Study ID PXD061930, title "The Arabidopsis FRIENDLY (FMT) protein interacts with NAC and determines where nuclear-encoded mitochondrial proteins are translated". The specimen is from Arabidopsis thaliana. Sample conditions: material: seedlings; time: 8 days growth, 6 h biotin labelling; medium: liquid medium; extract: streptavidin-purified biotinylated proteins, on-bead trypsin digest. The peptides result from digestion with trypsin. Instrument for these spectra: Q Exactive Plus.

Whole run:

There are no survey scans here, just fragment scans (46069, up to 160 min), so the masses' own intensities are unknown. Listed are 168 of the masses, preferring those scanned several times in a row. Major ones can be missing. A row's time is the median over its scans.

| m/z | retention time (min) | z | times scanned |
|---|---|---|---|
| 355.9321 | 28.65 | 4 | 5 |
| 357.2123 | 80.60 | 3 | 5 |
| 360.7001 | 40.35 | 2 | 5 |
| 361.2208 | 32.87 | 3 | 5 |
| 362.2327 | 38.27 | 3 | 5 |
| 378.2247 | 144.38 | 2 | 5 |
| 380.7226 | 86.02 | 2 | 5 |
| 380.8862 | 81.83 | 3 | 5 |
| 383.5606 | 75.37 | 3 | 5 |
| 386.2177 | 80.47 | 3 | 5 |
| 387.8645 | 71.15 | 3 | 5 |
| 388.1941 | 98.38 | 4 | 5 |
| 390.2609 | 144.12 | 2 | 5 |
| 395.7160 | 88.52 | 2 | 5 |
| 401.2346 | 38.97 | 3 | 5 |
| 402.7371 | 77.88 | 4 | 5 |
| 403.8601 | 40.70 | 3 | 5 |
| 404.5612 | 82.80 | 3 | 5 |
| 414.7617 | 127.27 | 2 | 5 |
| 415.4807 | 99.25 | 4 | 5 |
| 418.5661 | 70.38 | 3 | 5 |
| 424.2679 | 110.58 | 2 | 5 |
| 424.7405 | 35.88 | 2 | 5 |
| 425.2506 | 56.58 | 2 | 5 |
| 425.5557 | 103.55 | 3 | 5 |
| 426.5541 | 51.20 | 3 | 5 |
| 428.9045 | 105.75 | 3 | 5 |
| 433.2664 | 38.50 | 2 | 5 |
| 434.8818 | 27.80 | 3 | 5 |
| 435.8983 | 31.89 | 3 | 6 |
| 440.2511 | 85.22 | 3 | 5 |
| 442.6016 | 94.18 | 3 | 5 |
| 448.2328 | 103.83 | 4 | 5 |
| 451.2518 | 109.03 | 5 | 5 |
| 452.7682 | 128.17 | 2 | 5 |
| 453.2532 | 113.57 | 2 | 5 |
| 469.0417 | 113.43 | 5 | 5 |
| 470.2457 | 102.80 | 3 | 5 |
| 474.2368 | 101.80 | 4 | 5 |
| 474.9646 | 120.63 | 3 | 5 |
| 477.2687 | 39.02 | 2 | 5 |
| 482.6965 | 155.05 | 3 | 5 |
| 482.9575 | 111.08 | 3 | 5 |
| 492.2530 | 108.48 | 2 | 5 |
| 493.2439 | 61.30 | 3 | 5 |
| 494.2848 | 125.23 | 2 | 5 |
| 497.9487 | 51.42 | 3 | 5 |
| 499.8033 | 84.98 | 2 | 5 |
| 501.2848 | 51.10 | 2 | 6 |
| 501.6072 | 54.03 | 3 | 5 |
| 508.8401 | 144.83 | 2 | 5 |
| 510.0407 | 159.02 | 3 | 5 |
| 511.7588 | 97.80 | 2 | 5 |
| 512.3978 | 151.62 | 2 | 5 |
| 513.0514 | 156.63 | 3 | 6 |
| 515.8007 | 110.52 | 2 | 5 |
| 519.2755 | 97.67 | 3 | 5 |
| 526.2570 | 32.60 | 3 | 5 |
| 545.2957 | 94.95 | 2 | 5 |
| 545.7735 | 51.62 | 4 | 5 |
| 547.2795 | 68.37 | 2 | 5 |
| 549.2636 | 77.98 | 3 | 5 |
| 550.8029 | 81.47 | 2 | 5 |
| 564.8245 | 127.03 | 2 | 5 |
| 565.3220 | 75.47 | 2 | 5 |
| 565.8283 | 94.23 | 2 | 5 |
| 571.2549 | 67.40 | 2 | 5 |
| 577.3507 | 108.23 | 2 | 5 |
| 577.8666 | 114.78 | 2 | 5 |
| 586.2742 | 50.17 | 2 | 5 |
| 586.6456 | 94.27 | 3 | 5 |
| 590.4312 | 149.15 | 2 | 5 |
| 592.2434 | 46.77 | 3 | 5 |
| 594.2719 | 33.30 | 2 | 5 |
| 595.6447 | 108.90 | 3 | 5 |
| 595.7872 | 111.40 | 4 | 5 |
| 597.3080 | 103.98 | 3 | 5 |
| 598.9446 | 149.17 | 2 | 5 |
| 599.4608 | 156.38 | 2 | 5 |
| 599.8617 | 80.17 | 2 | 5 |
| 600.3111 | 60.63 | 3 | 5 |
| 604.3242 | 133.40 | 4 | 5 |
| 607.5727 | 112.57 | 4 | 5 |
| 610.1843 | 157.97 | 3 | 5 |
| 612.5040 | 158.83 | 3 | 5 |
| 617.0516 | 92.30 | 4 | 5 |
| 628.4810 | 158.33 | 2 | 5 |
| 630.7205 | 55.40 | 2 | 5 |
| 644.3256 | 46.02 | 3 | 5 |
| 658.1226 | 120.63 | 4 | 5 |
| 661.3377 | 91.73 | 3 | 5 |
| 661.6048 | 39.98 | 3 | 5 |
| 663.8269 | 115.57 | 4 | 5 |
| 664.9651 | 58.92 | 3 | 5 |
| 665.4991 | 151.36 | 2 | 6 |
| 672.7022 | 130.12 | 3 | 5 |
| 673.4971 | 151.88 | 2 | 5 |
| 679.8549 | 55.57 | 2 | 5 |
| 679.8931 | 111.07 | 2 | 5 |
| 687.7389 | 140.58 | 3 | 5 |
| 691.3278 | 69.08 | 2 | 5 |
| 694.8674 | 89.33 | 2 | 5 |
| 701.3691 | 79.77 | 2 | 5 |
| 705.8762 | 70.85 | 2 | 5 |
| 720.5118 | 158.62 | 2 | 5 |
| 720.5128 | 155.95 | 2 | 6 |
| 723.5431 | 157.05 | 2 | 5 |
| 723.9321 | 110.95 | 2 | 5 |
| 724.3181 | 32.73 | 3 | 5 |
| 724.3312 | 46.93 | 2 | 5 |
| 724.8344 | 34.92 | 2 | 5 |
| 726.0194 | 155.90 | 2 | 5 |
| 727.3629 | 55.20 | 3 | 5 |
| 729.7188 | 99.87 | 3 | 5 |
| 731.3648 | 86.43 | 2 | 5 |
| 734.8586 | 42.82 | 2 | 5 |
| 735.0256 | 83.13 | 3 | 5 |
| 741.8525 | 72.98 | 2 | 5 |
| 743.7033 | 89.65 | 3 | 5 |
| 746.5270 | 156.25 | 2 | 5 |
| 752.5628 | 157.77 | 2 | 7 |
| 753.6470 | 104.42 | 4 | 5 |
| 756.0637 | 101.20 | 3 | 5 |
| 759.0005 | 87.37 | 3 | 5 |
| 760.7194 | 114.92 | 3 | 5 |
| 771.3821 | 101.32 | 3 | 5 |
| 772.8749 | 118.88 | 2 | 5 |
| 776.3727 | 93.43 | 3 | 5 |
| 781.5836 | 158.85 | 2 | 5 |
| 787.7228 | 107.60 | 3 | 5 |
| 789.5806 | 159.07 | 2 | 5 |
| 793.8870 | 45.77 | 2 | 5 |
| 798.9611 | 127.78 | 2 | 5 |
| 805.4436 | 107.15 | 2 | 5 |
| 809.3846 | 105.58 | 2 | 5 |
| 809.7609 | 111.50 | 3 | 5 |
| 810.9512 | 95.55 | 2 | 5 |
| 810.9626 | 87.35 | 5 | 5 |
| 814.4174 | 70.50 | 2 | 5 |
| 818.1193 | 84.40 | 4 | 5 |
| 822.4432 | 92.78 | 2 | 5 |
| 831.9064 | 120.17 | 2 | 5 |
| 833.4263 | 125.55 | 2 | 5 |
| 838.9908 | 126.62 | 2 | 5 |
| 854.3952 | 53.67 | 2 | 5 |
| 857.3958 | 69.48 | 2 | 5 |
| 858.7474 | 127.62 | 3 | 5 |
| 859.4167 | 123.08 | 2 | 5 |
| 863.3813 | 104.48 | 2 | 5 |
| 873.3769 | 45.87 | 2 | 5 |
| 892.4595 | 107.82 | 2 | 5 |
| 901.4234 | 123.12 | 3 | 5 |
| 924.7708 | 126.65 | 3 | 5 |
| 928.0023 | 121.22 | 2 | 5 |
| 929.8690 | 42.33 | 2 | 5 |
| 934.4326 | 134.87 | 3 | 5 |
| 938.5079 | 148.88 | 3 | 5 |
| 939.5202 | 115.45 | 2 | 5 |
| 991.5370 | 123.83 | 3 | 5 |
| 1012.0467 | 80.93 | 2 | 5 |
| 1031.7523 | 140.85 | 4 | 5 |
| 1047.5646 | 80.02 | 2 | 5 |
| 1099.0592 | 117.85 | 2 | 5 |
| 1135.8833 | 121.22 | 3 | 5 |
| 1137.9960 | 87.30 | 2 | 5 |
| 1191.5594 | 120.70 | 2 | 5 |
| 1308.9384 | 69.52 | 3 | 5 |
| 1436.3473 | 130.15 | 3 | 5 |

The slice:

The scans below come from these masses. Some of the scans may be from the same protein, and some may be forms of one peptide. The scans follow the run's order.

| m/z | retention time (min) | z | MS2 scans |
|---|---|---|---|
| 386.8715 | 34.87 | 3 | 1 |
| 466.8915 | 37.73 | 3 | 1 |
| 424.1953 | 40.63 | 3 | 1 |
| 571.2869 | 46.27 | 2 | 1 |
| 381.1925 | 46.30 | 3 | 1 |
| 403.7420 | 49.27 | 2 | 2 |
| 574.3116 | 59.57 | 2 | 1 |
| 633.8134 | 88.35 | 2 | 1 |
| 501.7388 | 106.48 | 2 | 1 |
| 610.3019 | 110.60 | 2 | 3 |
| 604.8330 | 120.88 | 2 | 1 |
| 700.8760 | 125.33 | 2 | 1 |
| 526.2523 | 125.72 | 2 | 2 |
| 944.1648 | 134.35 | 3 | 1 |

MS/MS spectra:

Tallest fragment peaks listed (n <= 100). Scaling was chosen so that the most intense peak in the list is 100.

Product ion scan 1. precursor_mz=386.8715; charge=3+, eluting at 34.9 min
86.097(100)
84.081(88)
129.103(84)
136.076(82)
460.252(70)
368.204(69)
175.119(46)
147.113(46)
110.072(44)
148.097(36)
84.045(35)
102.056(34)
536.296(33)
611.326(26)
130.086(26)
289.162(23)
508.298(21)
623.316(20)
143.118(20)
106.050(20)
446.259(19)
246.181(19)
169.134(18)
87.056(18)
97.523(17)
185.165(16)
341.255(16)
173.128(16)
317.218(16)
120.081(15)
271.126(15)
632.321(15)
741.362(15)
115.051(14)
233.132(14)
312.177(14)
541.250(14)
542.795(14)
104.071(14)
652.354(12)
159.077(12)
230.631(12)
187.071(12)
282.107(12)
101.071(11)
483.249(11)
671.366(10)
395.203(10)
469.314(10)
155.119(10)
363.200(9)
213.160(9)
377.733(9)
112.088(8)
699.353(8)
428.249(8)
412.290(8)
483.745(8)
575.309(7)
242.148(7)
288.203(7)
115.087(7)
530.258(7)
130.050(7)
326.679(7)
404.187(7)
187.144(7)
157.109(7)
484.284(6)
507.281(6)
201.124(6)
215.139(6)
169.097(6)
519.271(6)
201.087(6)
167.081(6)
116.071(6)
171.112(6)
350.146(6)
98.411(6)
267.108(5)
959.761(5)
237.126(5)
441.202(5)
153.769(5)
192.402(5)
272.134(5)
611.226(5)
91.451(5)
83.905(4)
Plausible peptides:
1. RPNPAYPSTR (99%)
Protein: Pleckstrin homology (PH) domain-containing protein (DL4605C, F4JNE2)
Ions assigned:
* 87.056 = imm N
* 112.088 = imm R-NH3
* 136.076 = imm Y
* 157.109 = y1-H2O
* 175.119 = y1
* 230.631 = y4++
* 233.132 = b4++
* 363.200 = y3
* 368.204 = b3
* 460.252 = y4
* 483.745 = b9-H2O++
* 508.298 = a5
* 519.271 = b5-NH3
* 536.296 = b5
* 623.316 = y5
* 671.366 = a6
* 699.353 = b6
Likely also present: KVLAGGGEEAVK, 3+, precursor 386.56. Ions: y1 147.113, y2 246.181, y3 317.218, b3 341.255, b4 412.290, y4 446.259, b5 469.314

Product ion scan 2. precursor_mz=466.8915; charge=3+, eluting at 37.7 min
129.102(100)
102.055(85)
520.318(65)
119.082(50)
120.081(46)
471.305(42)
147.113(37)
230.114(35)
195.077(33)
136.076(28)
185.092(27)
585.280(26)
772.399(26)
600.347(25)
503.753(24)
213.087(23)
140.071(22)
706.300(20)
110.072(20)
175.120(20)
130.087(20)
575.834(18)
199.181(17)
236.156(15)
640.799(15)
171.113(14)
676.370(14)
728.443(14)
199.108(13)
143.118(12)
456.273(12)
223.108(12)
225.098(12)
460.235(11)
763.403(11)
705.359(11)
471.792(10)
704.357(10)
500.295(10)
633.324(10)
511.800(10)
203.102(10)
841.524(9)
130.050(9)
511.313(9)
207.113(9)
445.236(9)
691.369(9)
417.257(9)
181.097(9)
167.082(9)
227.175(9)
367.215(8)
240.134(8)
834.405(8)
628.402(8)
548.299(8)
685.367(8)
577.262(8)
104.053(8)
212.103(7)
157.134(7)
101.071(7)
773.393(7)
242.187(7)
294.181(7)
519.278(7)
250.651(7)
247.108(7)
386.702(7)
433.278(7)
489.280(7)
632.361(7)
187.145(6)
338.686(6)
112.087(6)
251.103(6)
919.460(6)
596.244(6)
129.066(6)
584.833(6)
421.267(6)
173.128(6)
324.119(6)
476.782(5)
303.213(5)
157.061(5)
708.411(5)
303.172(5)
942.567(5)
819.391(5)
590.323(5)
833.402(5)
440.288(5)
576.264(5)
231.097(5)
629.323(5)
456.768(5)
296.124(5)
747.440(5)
Plausible peptides:
1. TQYSFSHDASKK (99%)
Protein: Formate--tetrahydrofolate ligase (THFS, Q9SPK5)
Ions assigned:
* 101.071 = imm Q
* 110.072 = imm H
* 120.081 = imm F
* 129.102 = y1-H2O
* 130.087 = y1-NH3
* 136.076 = imm Y
* 147.113 = y1
* 212.103 = b2-H2O
* 213.087 = b2-NH3
* 230.114 = b2
* 386.702 = y7++
* 433.278 = y4
* 460.235 = y8++
* 503.753 = y9++
* 548.299 = y5
* 585.280 = y10++
* 640.799 = y11-NH3++
* 685.367 = y6
* 772.399 = y7
* 919.460 = y8
Likely also present: ETEPTLKEPARK, 3+, precursor 466.92. Ions: b2 231.097, y2 303.213, y4 471.305, y5 600.347, y6 728.443, y7 841.524

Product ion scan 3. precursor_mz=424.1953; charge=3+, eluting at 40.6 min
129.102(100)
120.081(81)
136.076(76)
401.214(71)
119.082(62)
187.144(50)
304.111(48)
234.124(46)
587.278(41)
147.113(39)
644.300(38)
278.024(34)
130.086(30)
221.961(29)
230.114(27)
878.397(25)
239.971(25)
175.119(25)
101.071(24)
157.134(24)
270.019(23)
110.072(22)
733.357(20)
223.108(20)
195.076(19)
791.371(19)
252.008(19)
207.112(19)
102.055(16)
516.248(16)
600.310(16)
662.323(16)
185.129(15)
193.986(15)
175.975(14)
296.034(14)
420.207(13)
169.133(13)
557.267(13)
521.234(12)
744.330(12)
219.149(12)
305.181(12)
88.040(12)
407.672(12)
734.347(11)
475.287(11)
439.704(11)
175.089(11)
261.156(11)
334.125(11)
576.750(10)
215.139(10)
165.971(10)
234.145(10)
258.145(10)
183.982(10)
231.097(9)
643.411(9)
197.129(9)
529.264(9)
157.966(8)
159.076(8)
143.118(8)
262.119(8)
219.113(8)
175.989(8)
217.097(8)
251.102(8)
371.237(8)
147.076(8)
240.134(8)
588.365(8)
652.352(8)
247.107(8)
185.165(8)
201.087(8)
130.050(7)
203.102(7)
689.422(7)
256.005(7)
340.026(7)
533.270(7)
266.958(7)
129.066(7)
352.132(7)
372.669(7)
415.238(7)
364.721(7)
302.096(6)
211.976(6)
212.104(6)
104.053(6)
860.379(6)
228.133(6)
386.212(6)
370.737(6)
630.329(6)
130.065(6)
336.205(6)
Against scan 2, this peptide measures about 128.09 Da lighter. Shared peaks include that scan's b2 and y1. Shifted by that mass: scan 2's y4 to 305.181 (y3 here), y5 to 420.207 (y4 here), y6 to 557.267 (y5 here), y7 to 644.300 (y6 here), y8 to 791.371 (y7 here).
Plausible peptides:
1. TQYSFSHDASK (99%)
Protein: Formate--tetrahydrofolate ligase (THFS, Q9SPK5)
Ions assigned:
* 88.040 = imm D
* 101.071 = imm Q
* 110.072 = imm H
* 120.081 = imm F
* 129.102 = y1-H2O
* 130.086 = y1-NH3
* 136.076 = imm Y
* 147.113 = y1
* 212.104 = b2-H2O
* 230.114 = b2
* 234.145 = y2
* 305.181 = y3
* 420.207 = y4
* 439.704 = y8++
* 521.234 = y9++
* 557.267 = y5
* 576.750 = y10-NH3++
* 644.300 = y6
* 791.371 = y7
* 860.379 = y8-H2O
* 878.397 = y8

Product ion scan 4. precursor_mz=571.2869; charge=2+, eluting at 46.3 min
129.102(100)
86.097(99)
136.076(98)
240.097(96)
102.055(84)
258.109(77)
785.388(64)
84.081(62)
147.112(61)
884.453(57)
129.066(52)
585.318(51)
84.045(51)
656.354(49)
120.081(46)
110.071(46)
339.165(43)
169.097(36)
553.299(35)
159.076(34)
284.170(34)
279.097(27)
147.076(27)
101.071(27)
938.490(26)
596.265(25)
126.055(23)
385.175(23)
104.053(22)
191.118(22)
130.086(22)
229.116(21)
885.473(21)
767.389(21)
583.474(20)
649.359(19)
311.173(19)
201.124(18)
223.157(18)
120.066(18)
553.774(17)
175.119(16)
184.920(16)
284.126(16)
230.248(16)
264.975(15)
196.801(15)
Plausible peptides:
1. EQVEAGMLHK (99%)
Protein: Protein IQ-DOMAIN 1 (IQD1, Q9SF32)
Ions assigned:
* 84.045 = imm E-H2O
* 84.081 = imm K-NH3
* 86.097 = imm L/I
* 101.071 = imm Q
* 102.055 = a1
* 104.053 = imm M
* 110.071 = imm H
* 129.066 = internal AG
* 129.102 = y1-H2O
* 130.086 = y1-NH3
* 147.112 = y1
* 201.124 = internal VE-CO
* 229.116 = internal VE
* 240.097 = b2-H2O
* 258.109 = b2
* 284.170 = y2
* 339.165 = b3-H2O
* 585.318 = y5
* 596.265 = b6-H2O
* 656.354 = y6
* 767.389 = y7-H2O
* 785.388 = y7
* 884.453 = y8

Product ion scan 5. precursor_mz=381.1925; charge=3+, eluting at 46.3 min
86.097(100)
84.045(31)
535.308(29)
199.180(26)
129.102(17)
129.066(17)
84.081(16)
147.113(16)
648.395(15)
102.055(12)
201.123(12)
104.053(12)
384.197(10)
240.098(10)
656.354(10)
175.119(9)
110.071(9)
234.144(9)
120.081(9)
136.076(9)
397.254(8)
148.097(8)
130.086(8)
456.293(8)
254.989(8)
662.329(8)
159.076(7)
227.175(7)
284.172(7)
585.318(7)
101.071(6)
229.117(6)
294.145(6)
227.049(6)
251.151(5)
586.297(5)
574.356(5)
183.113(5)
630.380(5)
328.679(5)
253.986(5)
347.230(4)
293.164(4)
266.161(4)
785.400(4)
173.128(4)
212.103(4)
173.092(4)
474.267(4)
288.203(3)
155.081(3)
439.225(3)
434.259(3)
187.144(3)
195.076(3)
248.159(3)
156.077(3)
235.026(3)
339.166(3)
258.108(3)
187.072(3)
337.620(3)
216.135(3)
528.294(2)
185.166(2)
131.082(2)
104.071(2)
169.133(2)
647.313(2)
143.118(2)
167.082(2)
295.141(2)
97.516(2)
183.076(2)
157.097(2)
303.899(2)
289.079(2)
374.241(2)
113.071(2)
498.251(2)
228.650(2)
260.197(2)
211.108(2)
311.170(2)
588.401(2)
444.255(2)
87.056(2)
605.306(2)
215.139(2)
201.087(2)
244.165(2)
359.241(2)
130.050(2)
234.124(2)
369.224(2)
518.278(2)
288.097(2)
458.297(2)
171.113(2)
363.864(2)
The same neutral mass as scan 4, at another charge and at about the same time. Recurring here: scan 4's b2, y1, y2, y5, y6 and y7.
Plausible peptides:
1. EQVEAGMLHK (99%)
Protein: Protein IQ-DOMAIN 1 (IQD1, Q9SF32)
Ions assigned:
* 84.045 = imm E-H2O
* 84.081 = imm K-NH3
* 86.097 = imm L/I
* 101.071 = imm Q
* 102.055 = a1
* 104.053 = imm M
* 110.071 = imm H
* 129.102 = y1-H2O
* 130.086 = y1-NH3
* 147.113 = y1
* 240.098 = b2-H2O
* 258.108 = b2
* 266.161 = y2-H2O
* 284.172 = y2
* 293.164 = y5++
* 328.679 = y6++
* 339.166 = b3-H2O
* 384.197 = y7-H2O++
* 397.254 = y3
* 498.251 = y9-NH3++
* 528.294 = y4
* 585.318 = y5
* 656.354 = y6
* 785.400 = y7

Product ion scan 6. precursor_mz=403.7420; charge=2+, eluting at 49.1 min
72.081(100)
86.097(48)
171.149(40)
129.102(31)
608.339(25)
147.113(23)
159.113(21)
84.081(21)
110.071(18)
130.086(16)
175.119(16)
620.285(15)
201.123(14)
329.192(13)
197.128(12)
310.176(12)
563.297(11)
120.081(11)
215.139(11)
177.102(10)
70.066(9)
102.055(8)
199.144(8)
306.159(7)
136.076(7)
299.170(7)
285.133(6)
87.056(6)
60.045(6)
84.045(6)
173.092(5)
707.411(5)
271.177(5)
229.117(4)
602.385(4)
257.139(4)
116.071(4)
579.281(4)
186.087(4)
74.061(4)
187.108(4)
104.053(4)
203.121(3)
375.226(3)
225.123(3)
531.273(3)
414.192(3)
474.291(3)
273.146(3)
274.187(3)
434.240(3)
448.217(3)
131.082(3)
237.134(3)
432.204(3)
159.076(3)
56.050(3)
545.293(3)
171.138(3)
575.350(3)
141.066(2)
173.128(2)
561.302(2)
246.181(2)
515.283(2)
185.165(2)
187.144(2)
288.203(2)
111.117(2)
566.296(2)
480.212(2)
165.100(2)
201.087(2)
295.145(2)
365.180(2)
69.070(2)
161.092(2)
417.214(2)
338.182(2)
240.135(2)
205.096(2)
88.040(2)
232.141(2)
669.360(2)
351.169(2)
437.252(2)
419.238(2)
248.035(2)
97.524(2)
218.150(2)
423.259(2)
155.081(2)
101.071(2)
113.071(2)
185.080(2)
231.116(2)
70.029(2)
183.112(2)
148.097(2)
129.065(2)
Plausible peptides:
1. GFKDIVK (80%)
Protein: Pleckstrin homology (PH) domain-containing protein (DL4605C, F4JNE2), if the peptide is right
Ions assigned:
* 72.081 = imm V
* 84.081 = imm K-NH3
* 86.097 = imm L/I
* 88.040 = imm D
* 120.081 = imm F
* 129.102 = y1-H2O
* 130.086 = y1-NH3
* 147.113 = y1
* 177.102 = a2
* 205.096 = b2
* 246.181 = y2
* 375.226 = y6++
* 448.217 = b4
* 474.291 = y4
* 561.302 = b5
* 602.385 = y5

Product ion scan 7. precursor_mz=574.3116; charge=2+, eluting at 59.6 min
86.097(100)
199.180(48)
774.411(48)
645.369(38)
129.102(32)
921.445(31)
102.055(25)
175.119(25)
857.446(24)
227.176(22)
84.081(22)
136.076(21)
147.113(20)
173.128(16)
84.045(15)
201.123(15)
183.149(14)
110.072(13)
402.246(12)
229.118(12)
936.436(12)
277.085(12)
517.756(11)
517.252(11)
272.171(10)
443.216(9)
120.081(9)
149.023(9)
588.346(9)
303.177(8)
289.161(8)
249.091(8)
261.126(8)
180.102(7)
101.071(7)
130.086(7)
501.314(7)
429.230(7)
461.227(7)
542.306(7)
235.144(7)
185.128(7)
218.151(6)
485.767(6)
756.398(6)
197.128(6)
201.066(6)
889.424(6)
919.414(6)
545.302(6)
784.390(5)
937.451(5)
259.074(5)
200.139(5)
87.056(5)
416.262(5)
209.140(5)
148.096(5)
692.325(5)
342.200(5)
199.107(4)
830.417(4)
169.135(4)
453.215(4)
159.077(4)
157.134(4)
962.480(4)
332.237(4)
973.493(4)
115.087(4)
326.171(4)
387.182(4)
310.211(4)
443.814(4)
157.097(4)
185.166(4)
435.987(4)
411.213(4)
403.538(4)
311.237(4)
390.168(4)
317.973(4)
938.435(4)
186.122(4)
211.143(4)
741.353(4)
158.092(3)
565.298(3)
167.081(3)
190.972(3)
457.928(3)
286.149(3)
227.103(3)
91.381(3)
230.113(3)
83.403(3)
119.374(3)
Plausible peptides:
1. LLM[Oxidation]EGSVVQR (99%)
Protein: Protein IQ-DOMAIN 1 (IQD1, Q9SF32)
Ions assigned:
* 84.045 = imm E-H2O
* 86.097 = imm L/I
* 101.071 = imm Q
* 102.055 = imm E
* 158.092 = y1-NH3
* 175.119 = y1
* 199.180 = a2
* 227.176 = b2
* 286.149 = y2-NH3
* 303.177 = y2
* 310.211 = b3-CH4SO
* 390.168 = internal LM[Oxidation]E
* 402.246 = y3
* 429.230 = y8-CH4SO++
* 461.227 = y8++
* 501.314 = y4
* 588.346 = y5
* 645.369 = y6
* 756.398 = y7-H2O
* 774.411 = y7
* 857.446 = y8-CH4SO
* 921.445 = y8
* 973.493 = b9

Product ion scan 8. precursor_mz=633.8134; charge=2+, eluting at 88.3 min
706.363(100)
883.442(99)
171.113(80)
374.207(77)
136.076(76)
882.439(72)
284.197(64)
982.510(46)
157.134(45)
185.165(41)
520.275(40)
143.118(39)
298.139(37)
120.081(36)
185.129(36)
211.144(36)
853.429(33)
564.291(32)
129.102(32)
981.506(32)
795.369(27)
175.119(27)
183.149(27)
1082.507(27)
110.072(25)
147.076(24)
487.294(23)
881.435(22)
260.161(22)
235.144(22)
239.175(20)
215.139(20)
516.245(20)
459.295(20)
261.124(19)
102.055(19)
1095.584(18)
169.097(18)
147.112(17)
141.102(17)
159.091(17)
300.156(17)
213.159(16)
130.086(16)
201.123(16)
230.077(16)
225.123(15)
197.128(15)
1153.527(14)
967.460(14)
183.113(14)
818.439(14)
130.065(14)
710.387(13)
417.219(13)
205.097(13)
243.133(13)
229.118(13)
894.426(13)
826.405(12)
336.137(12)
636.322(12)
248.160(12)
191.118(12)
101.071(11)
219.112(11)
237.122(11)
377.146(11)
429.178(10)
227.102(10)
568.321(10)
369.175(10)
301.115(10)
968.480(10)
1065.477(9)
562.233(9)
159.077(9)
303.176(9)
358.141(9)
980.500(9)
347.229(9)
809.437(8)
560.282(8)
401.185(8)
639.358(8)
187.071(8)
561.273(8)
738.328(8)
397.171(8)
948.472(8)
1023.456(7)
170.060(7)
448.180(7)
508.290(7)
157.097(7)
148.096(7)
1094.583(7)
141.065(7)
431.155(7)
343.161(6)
Plausible peptides:
1. LADNFAAFNQR (99%)
Protein: Pleckstrin homology (PH) domain-containing protein (DL4605C, F4JNE2)
Ions assigned:
* 101.071 = imm Q
* 120.081 = imm F
* 157.134 = a2
* 175.119 = y1
* 185.129 = b2
* 300.156 = b3
* 301.115 = internal ADN
* 303.176 = y2
* 377.146 = internal DNF
* 397.171 = b4-NH3
* 417.219 = y3
* 448.180 = internal ADNF
* 561.273 = b5
* 564.291 = y4
* 706.363 = y6
* 853.429 = y7
* 967.460 = y8
* 1065.477 = y9-NH3
* 1082.507 = y9
* 1153.527 = y10
Likely also present: VALVGDAAGYVTK, 2+, precursor 632.35. Ions: y1 147.112, b2 171.113, y2 248.160, b3 284.197, y3 347.229, y9 881.435, y10 980.500

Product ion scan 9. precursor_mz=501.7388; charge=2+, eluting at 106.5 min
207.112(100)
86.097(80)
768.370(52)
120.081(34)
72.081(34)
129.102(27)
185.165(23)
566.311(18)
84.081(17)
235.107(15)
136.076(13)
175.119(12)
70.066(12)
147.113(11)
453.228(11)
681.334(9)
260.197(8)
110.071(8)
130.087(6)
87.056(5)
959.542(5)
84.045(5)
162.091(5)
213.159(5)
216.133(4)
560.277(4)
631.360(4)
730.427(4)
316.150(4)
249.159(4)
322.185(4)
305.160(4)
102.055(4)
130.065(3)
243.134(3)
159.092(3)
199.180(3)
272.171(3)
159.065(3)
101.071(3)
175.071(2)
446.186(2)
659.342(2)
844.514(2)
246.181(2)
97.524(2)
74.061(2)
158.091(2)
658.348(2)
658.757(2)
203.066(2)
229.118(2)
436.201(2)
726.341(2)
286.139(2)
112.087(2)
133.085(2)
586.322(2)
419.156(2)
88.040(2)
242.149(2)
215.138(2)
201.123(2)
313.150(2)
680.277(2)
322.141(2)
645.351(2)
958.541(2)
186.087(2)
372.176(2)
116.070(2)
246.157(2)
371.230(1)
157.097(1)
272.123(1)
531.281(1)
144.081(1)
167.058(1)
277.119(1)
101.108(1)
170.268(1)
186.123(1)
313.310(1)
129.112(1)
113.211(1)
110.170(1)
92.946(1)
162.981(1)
Plausible peptides:
1. SFSDIMFR (99%)
Protein: Formate--tetrahydrofolate ligase (THFS, Q9SPK5)
Ions assigned:
* 86.097 = imm L/I
* 88.040 = imm D
* 112.087 = imm R-NH3
* 120.081 = imm F
* 129.112 = imm R
* 158.091 = y1-NH3
* 175.071 = internal SD-CO
* 175.119 = y1
* 201.123 = internal DI-CO
* 203.066 = internal SD
* 207.112 = a2
* 229.118 = internal DI
* 235.107 = b2
* 305.160 = y2-NH3
* 316.150 = internal SDI
* 322.141 = b3
* 322.185 = y2
* 419.156 = b4-H2O
* 436.201 = y3-NH3
* 453.228 = y3
* 566.311 = y4
* 681.334 = y5
* 768.370 = y6

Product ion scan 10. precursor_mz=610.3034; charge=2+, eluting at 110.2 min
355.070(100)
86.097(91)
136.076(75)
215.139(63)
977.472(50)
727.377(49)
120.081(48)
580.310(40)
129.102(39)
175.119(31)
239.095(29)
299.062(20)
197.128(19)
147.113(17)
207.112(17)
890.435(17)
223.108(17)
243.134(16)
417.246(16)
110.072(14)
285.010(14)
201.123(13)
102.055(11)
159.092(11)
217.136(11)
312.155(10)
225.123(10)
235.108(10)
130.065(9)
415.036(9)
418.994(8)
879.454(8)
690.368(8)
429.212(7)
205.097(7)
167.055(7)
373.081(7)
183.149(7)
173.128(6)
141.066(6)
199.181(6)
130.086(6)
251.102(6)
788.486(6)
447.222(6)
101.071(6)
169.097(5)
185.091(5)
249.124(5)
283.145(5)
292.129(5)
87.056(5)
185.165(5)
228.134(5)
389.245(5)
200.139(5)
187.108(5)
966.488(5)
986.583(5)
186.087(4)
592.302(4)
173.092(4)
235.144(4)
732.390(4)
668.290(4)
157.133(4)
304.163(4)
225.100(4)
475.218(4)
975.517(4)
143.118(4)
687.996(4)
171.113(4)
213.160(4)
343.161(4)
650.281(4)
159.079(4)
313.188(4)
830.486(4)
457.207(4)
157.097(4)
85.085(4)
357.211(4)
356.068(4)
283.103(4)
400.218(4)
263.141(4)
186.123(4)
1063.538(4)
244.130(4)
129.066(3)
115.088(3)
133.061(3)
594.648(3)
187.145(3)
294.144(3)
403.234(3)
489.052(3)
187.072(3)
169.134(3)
Plausible peptides:
1. ELSYFYLER (99%)
Protein: Pleckstrin homology (PH) domain-containing protein (DL4605C, F4JNE2)
Ions assigned:
* 86.097 = imm L/I
* 102.055 = a1
* 120.081 = imm F
* 136.076 = imm Y
* 173.128 = internal LS-CO
* 175.119 = y1
* 201.123 = internal LS
* 215.139 = a2
* 223.108 = internal SY-CO
* 225.123 = b2-H2O
* 243.134 = b2
* 251.102 = internal SY
* 304.163 = y2
* 312.155 = b3-H2O
* 400.218 = y3-NH3
* 417.246 = y3
* 475.218 = b4-H2O
* 580.310 = y4
* 727.377 = y5
* 890.435 = y6
* 977.472 = y7

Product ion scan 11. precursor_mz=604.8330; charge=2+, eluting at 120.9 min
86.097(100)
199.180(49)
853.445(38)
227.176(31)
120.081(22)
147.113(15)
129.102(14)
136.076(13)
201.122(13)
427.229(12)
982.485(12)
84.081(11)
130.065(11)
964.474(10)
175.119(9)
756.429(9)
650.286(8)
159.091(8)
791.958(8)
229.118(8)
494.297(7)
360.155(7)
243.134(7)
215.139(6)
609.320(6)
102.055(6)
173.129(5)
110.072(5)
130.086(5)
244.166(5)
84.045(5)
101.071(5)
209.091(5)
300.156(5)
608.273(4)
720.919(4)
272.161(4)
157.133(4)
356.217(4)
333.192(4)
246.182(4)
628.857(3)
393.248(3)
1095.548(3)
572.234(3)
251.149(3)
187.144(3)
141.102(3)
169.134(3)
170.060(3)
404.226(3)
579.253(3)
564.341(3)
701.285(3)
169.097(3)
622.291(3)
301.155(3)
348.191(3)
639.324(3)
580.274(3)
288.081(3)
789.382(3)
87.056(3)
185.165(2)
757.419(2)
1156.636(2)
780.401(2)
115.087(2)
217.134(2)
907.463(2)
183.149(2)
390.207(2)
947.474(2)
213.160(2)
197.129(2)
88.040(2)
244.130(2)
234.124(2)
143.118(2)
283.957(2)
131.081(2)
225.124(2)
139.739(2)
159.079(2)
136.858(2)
Plausible peptides:
1. ILEPFDTFVK (99%)
Protein: Pleckstrin homology (PH) domain-containing protein (DL4605C, F4JNE2)
Ions assigned:
* 84.045 = imm E-H2O
* 84.081 = imm K-NH3
* 86.097 = imm L/I
* 88.040 = imm D
* 102.055 = imm E
* 120.081 = imm F
* 129.102 = y1-H2O
* 130.086 = y1-NH3
* 147.113 = y1
* 199.180 = a2
* 215.139 = internal LE-CO
* 225.124 = internal LE-H2O
* 227.176 = b2
* 243.134 = internal LE
* 246.182 = y2
* 348.191 = internal TFV
* 356.217 = b3
* 360.155 = internal PFD
* 393.248 = y3
* 427.229 = y7++
* 494.297 = y4
* 608.273 = internal PFDTF
* 609.320 = y5
* 853.445 = y7
* 964.474 = y8-H2O
* 982.485 = y8

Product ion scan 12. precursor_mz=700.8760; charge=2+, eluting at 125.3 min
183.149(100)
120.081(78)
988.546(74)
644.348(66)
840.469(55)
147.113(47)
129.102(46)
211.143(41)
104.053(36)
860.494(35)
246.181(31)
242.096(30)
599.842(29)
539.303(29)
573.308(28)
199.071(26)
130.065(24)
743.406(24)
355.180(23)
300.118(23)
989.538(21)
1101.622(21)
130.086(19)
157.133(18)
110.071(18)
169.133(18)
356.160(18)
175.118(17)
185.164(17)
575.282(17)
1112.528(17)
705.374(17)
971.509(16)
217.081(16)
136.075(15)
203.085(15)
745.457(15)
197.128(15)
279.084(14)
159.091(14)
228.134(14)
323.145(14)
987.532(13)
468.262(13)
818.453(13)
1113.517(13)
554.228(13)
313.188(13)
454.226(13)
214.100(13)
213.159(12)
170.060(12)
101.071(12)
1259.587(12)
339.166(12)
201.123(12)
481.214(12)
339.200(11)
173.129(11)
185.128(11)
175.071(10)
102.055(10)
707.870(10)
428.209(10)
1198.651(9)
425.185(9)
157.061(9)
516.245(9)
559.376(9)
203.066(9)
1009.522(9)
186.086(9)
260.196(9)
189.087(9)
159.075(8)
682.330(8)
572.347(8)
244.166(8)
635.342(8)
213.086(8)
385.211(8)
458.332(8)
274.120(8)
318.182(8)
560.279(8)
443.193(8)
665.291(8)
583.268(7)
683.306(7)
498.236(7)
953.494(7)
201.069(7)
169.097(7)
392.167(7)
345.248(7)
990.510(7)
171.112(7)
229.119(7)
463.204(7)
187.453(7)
Plausible peptides:
1. SDPIQDWTLVVK (99%)
Protein: Pleckstrin homology (PH) domain-containing protein (DL4605C, F4JNE2)
Ions assigned:
* 101.071 = imm Q
* 129.102 = y1-H2O
* 130.086 = y1-NH3
* 147.113 = y1
* 159.091 = imm W
* 175.071 = a2
* 203.066 = b2
* 246.181 = y2
* 300.118 = b3
* 339.200 = internal PIQ
* 345.248 = y3
* 454.226 = internal DPIQ
* 458.332 = y4
* 516.245 = internal DWTL
* 559.376 = y5
* 599.842 = y10++
* 745.457 = y6
* 860.494 = y7
* 971.509 = y8-NH3
* 988.546 = y8
* 1101.622 = y9

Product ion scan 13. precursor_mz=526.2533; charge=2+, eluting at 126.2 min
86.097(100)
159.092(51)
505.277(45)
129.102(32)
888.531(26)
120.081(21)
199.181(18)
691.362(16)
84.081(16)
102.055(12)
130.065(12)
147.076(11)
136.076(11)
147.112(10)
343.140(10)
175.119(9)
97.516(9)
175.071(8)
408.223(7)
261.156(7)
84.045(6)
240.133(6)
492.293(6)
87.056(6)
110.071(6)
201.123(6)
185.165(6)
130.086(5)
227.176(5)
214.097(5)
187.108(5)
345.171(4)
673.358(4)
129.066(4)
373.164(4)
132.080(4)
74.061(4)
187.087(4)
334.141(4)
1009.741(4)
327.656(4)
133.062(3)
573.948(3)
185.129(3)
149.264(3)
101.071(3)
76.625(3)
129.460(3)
Plausible peptides:
1. SSWWPFGGK (99%)
Protein: Pleckstrin homology (PH) domain-containing protein (DL4605C, F4JNE2)
Ions assigned:
* 84.081 = imm K-NH3
* 120.081 = imm F
* 129.102 = y1-H2O
* 130.086 = y1-NH3
* 147.076 = a2
* 147.112 = y1
* 159.092 = imm W
* 175.071 = b2
* 187.108 = y2-NH3
* 261.156 = y3
* 343.140 = b3-H2O
* 408.223 = y4
* 505.277 = y5
* 691.362 = y6

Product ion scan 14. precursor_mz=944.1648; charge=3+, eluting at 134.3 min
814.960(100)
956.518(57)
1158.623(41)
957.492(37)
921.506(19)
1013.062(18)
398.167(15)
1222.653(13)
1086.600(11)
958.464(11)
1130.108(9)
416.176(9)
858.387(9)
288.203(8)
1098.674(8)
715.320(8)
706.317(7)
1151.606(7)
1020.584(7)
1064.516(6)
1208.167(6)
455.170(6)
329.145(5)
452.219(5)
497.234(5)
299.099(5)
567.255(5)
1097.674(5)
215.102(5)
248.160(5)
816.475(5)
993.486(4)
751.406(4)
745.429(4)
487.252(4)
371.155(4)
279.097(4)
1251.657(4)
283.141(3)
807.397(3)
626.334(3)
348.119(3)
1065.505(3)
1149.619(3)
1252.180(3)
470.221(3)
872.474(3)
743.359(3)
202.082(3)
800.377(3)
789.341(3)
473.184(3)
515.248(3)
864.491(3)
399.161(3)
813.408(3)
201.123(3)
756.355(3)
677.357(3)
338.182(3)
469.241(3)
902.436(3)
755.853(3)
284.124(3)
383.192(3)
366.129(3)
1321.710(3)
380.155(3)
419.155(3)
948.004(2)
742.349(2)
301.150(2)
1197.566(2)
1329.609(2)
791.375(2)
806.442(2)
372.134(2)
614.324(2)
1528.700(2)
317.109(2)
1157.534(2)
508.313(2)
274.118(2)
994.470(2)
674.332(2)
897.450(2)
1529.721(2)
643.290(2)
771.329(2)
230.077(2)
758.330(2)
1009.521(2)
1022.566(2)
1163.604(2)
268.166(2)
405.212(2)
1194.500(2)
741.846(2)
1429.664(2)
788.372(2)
Plausible peptides:
1. VDNSVGSFLPADPSTLNLLGRPYELR (90%)
Protein: Pleckstrin homology (PH) domain-containing protein (DL4605C, F4JNE2)
Ions assigned:
* 202.082 = internal NS
* 215.102 = b2
* 230.077 = internal DN
* 284.124 = internal PAD
* 288.203 = y2
* 299.099 = internal DNS-H2O
* 301.150 = a3
* 317.109 = internal DNS
* 329.145 = b3
* 371.155 = internal ADPS
* 398.167 = b4-H2O
* 405.212 = internal GSFL
* 416.176 = b4
* 487.252 = a5
* 497.234 = b5-H2O
* 515.248 = b5
* 677.357 = y5
* 789.341 = b8-NH3
* 806.442 = y14-NH3++
* 814.960 = y14++
* 872.474 = y15++
* 902.436 = b9-NH3
* 948.004 = y17-NH3++
* 956.518 = y17++
* 1013.062 = y18++
* 1086.600 = y19++
* 1130.108 = y20++
* 1149.619 = y21-H2O++
* 1158.623 = y21++
* 1208.167 = y22++
* 1251.657 = y23++

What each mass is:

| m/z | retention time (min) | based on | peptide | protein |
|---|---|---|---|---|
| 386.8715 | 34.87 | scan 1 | RPNPAYPSTR | Pleckstrin homology (PH) domain-containing protein (F4JNE2) |
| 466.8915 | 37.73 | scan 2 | TQYSFSHDASKK | THFS |
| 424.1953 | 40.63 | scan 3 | TQYSFSHDASK | THFS |
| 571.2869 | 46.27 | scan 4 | EQVEAGMLHK | IQD1 |
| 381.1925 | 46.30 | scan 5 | EQVEAGMLHK | IQD1 |
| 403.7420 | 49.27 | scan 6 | GFKDIVK (uncertain) | Pleckstrin homology (PH) domain-containing protein (F4JNE2), if the peptide is right |
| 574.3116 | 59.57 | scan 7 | LLM[Oxidation]EGSVVQR | IQD1 |
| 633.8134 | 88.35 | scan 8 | LADNFAAFNQR | Pleckstrin homology (PH) domain-containing protein (F4JNE2) |
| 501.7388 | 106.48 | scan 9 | SFSDIMFR | THFS |
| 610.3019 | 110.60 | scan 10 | ELSYFYLER | Pleckstrin homology (PH) domain-containing protein (F4JNE2) |
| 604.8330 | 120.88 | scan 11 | ILEPFDTFVK | Pleckstrin homology (PH) domain-containing protein (F4JNE2) |
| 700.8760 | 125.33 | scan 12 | SDPIQDWTLVVK | Pleckstrin homology (PH) domain-containing protein (F4JNE2) |
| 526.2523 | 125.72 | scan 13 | SSWWPFGGK | Pleckstrin homology (PH) domain-containing protein (F4JNE2) |
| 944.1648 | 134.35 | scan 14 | VDNSVGSFLPADPSTLNLLGRPYELR | Pleckstrin homology (PH) domain-containing protein (F4JNE2) |

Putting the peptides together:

- Scans 1, 8, 10, 11, 12, 13 and 14: 7 peptides of Pleckstrin homology (PH) domain-containing protein (DL4605C, F4JNE2). These scans cover residues 306-316, 432-440, 748-757, 1933-1942, 2147-2172, 2961-2972 and 3460-3468 of its 4219 residues. Scan 6 may belong here too.
- Scans 2, 3 and 9: 3 peptides of Formate--tetrahydrofolate ligase (THFS, Q9SPK5). These scans cover residues 187-194 and 566-577 of its 634 residues.
- Scans 4, 5 and 7: 2 peptides of Protein IQ-DOMAIN 1 (IQD1, Q9SF32). These scans cover residues 138-147 and 209-218 of its 454 residues.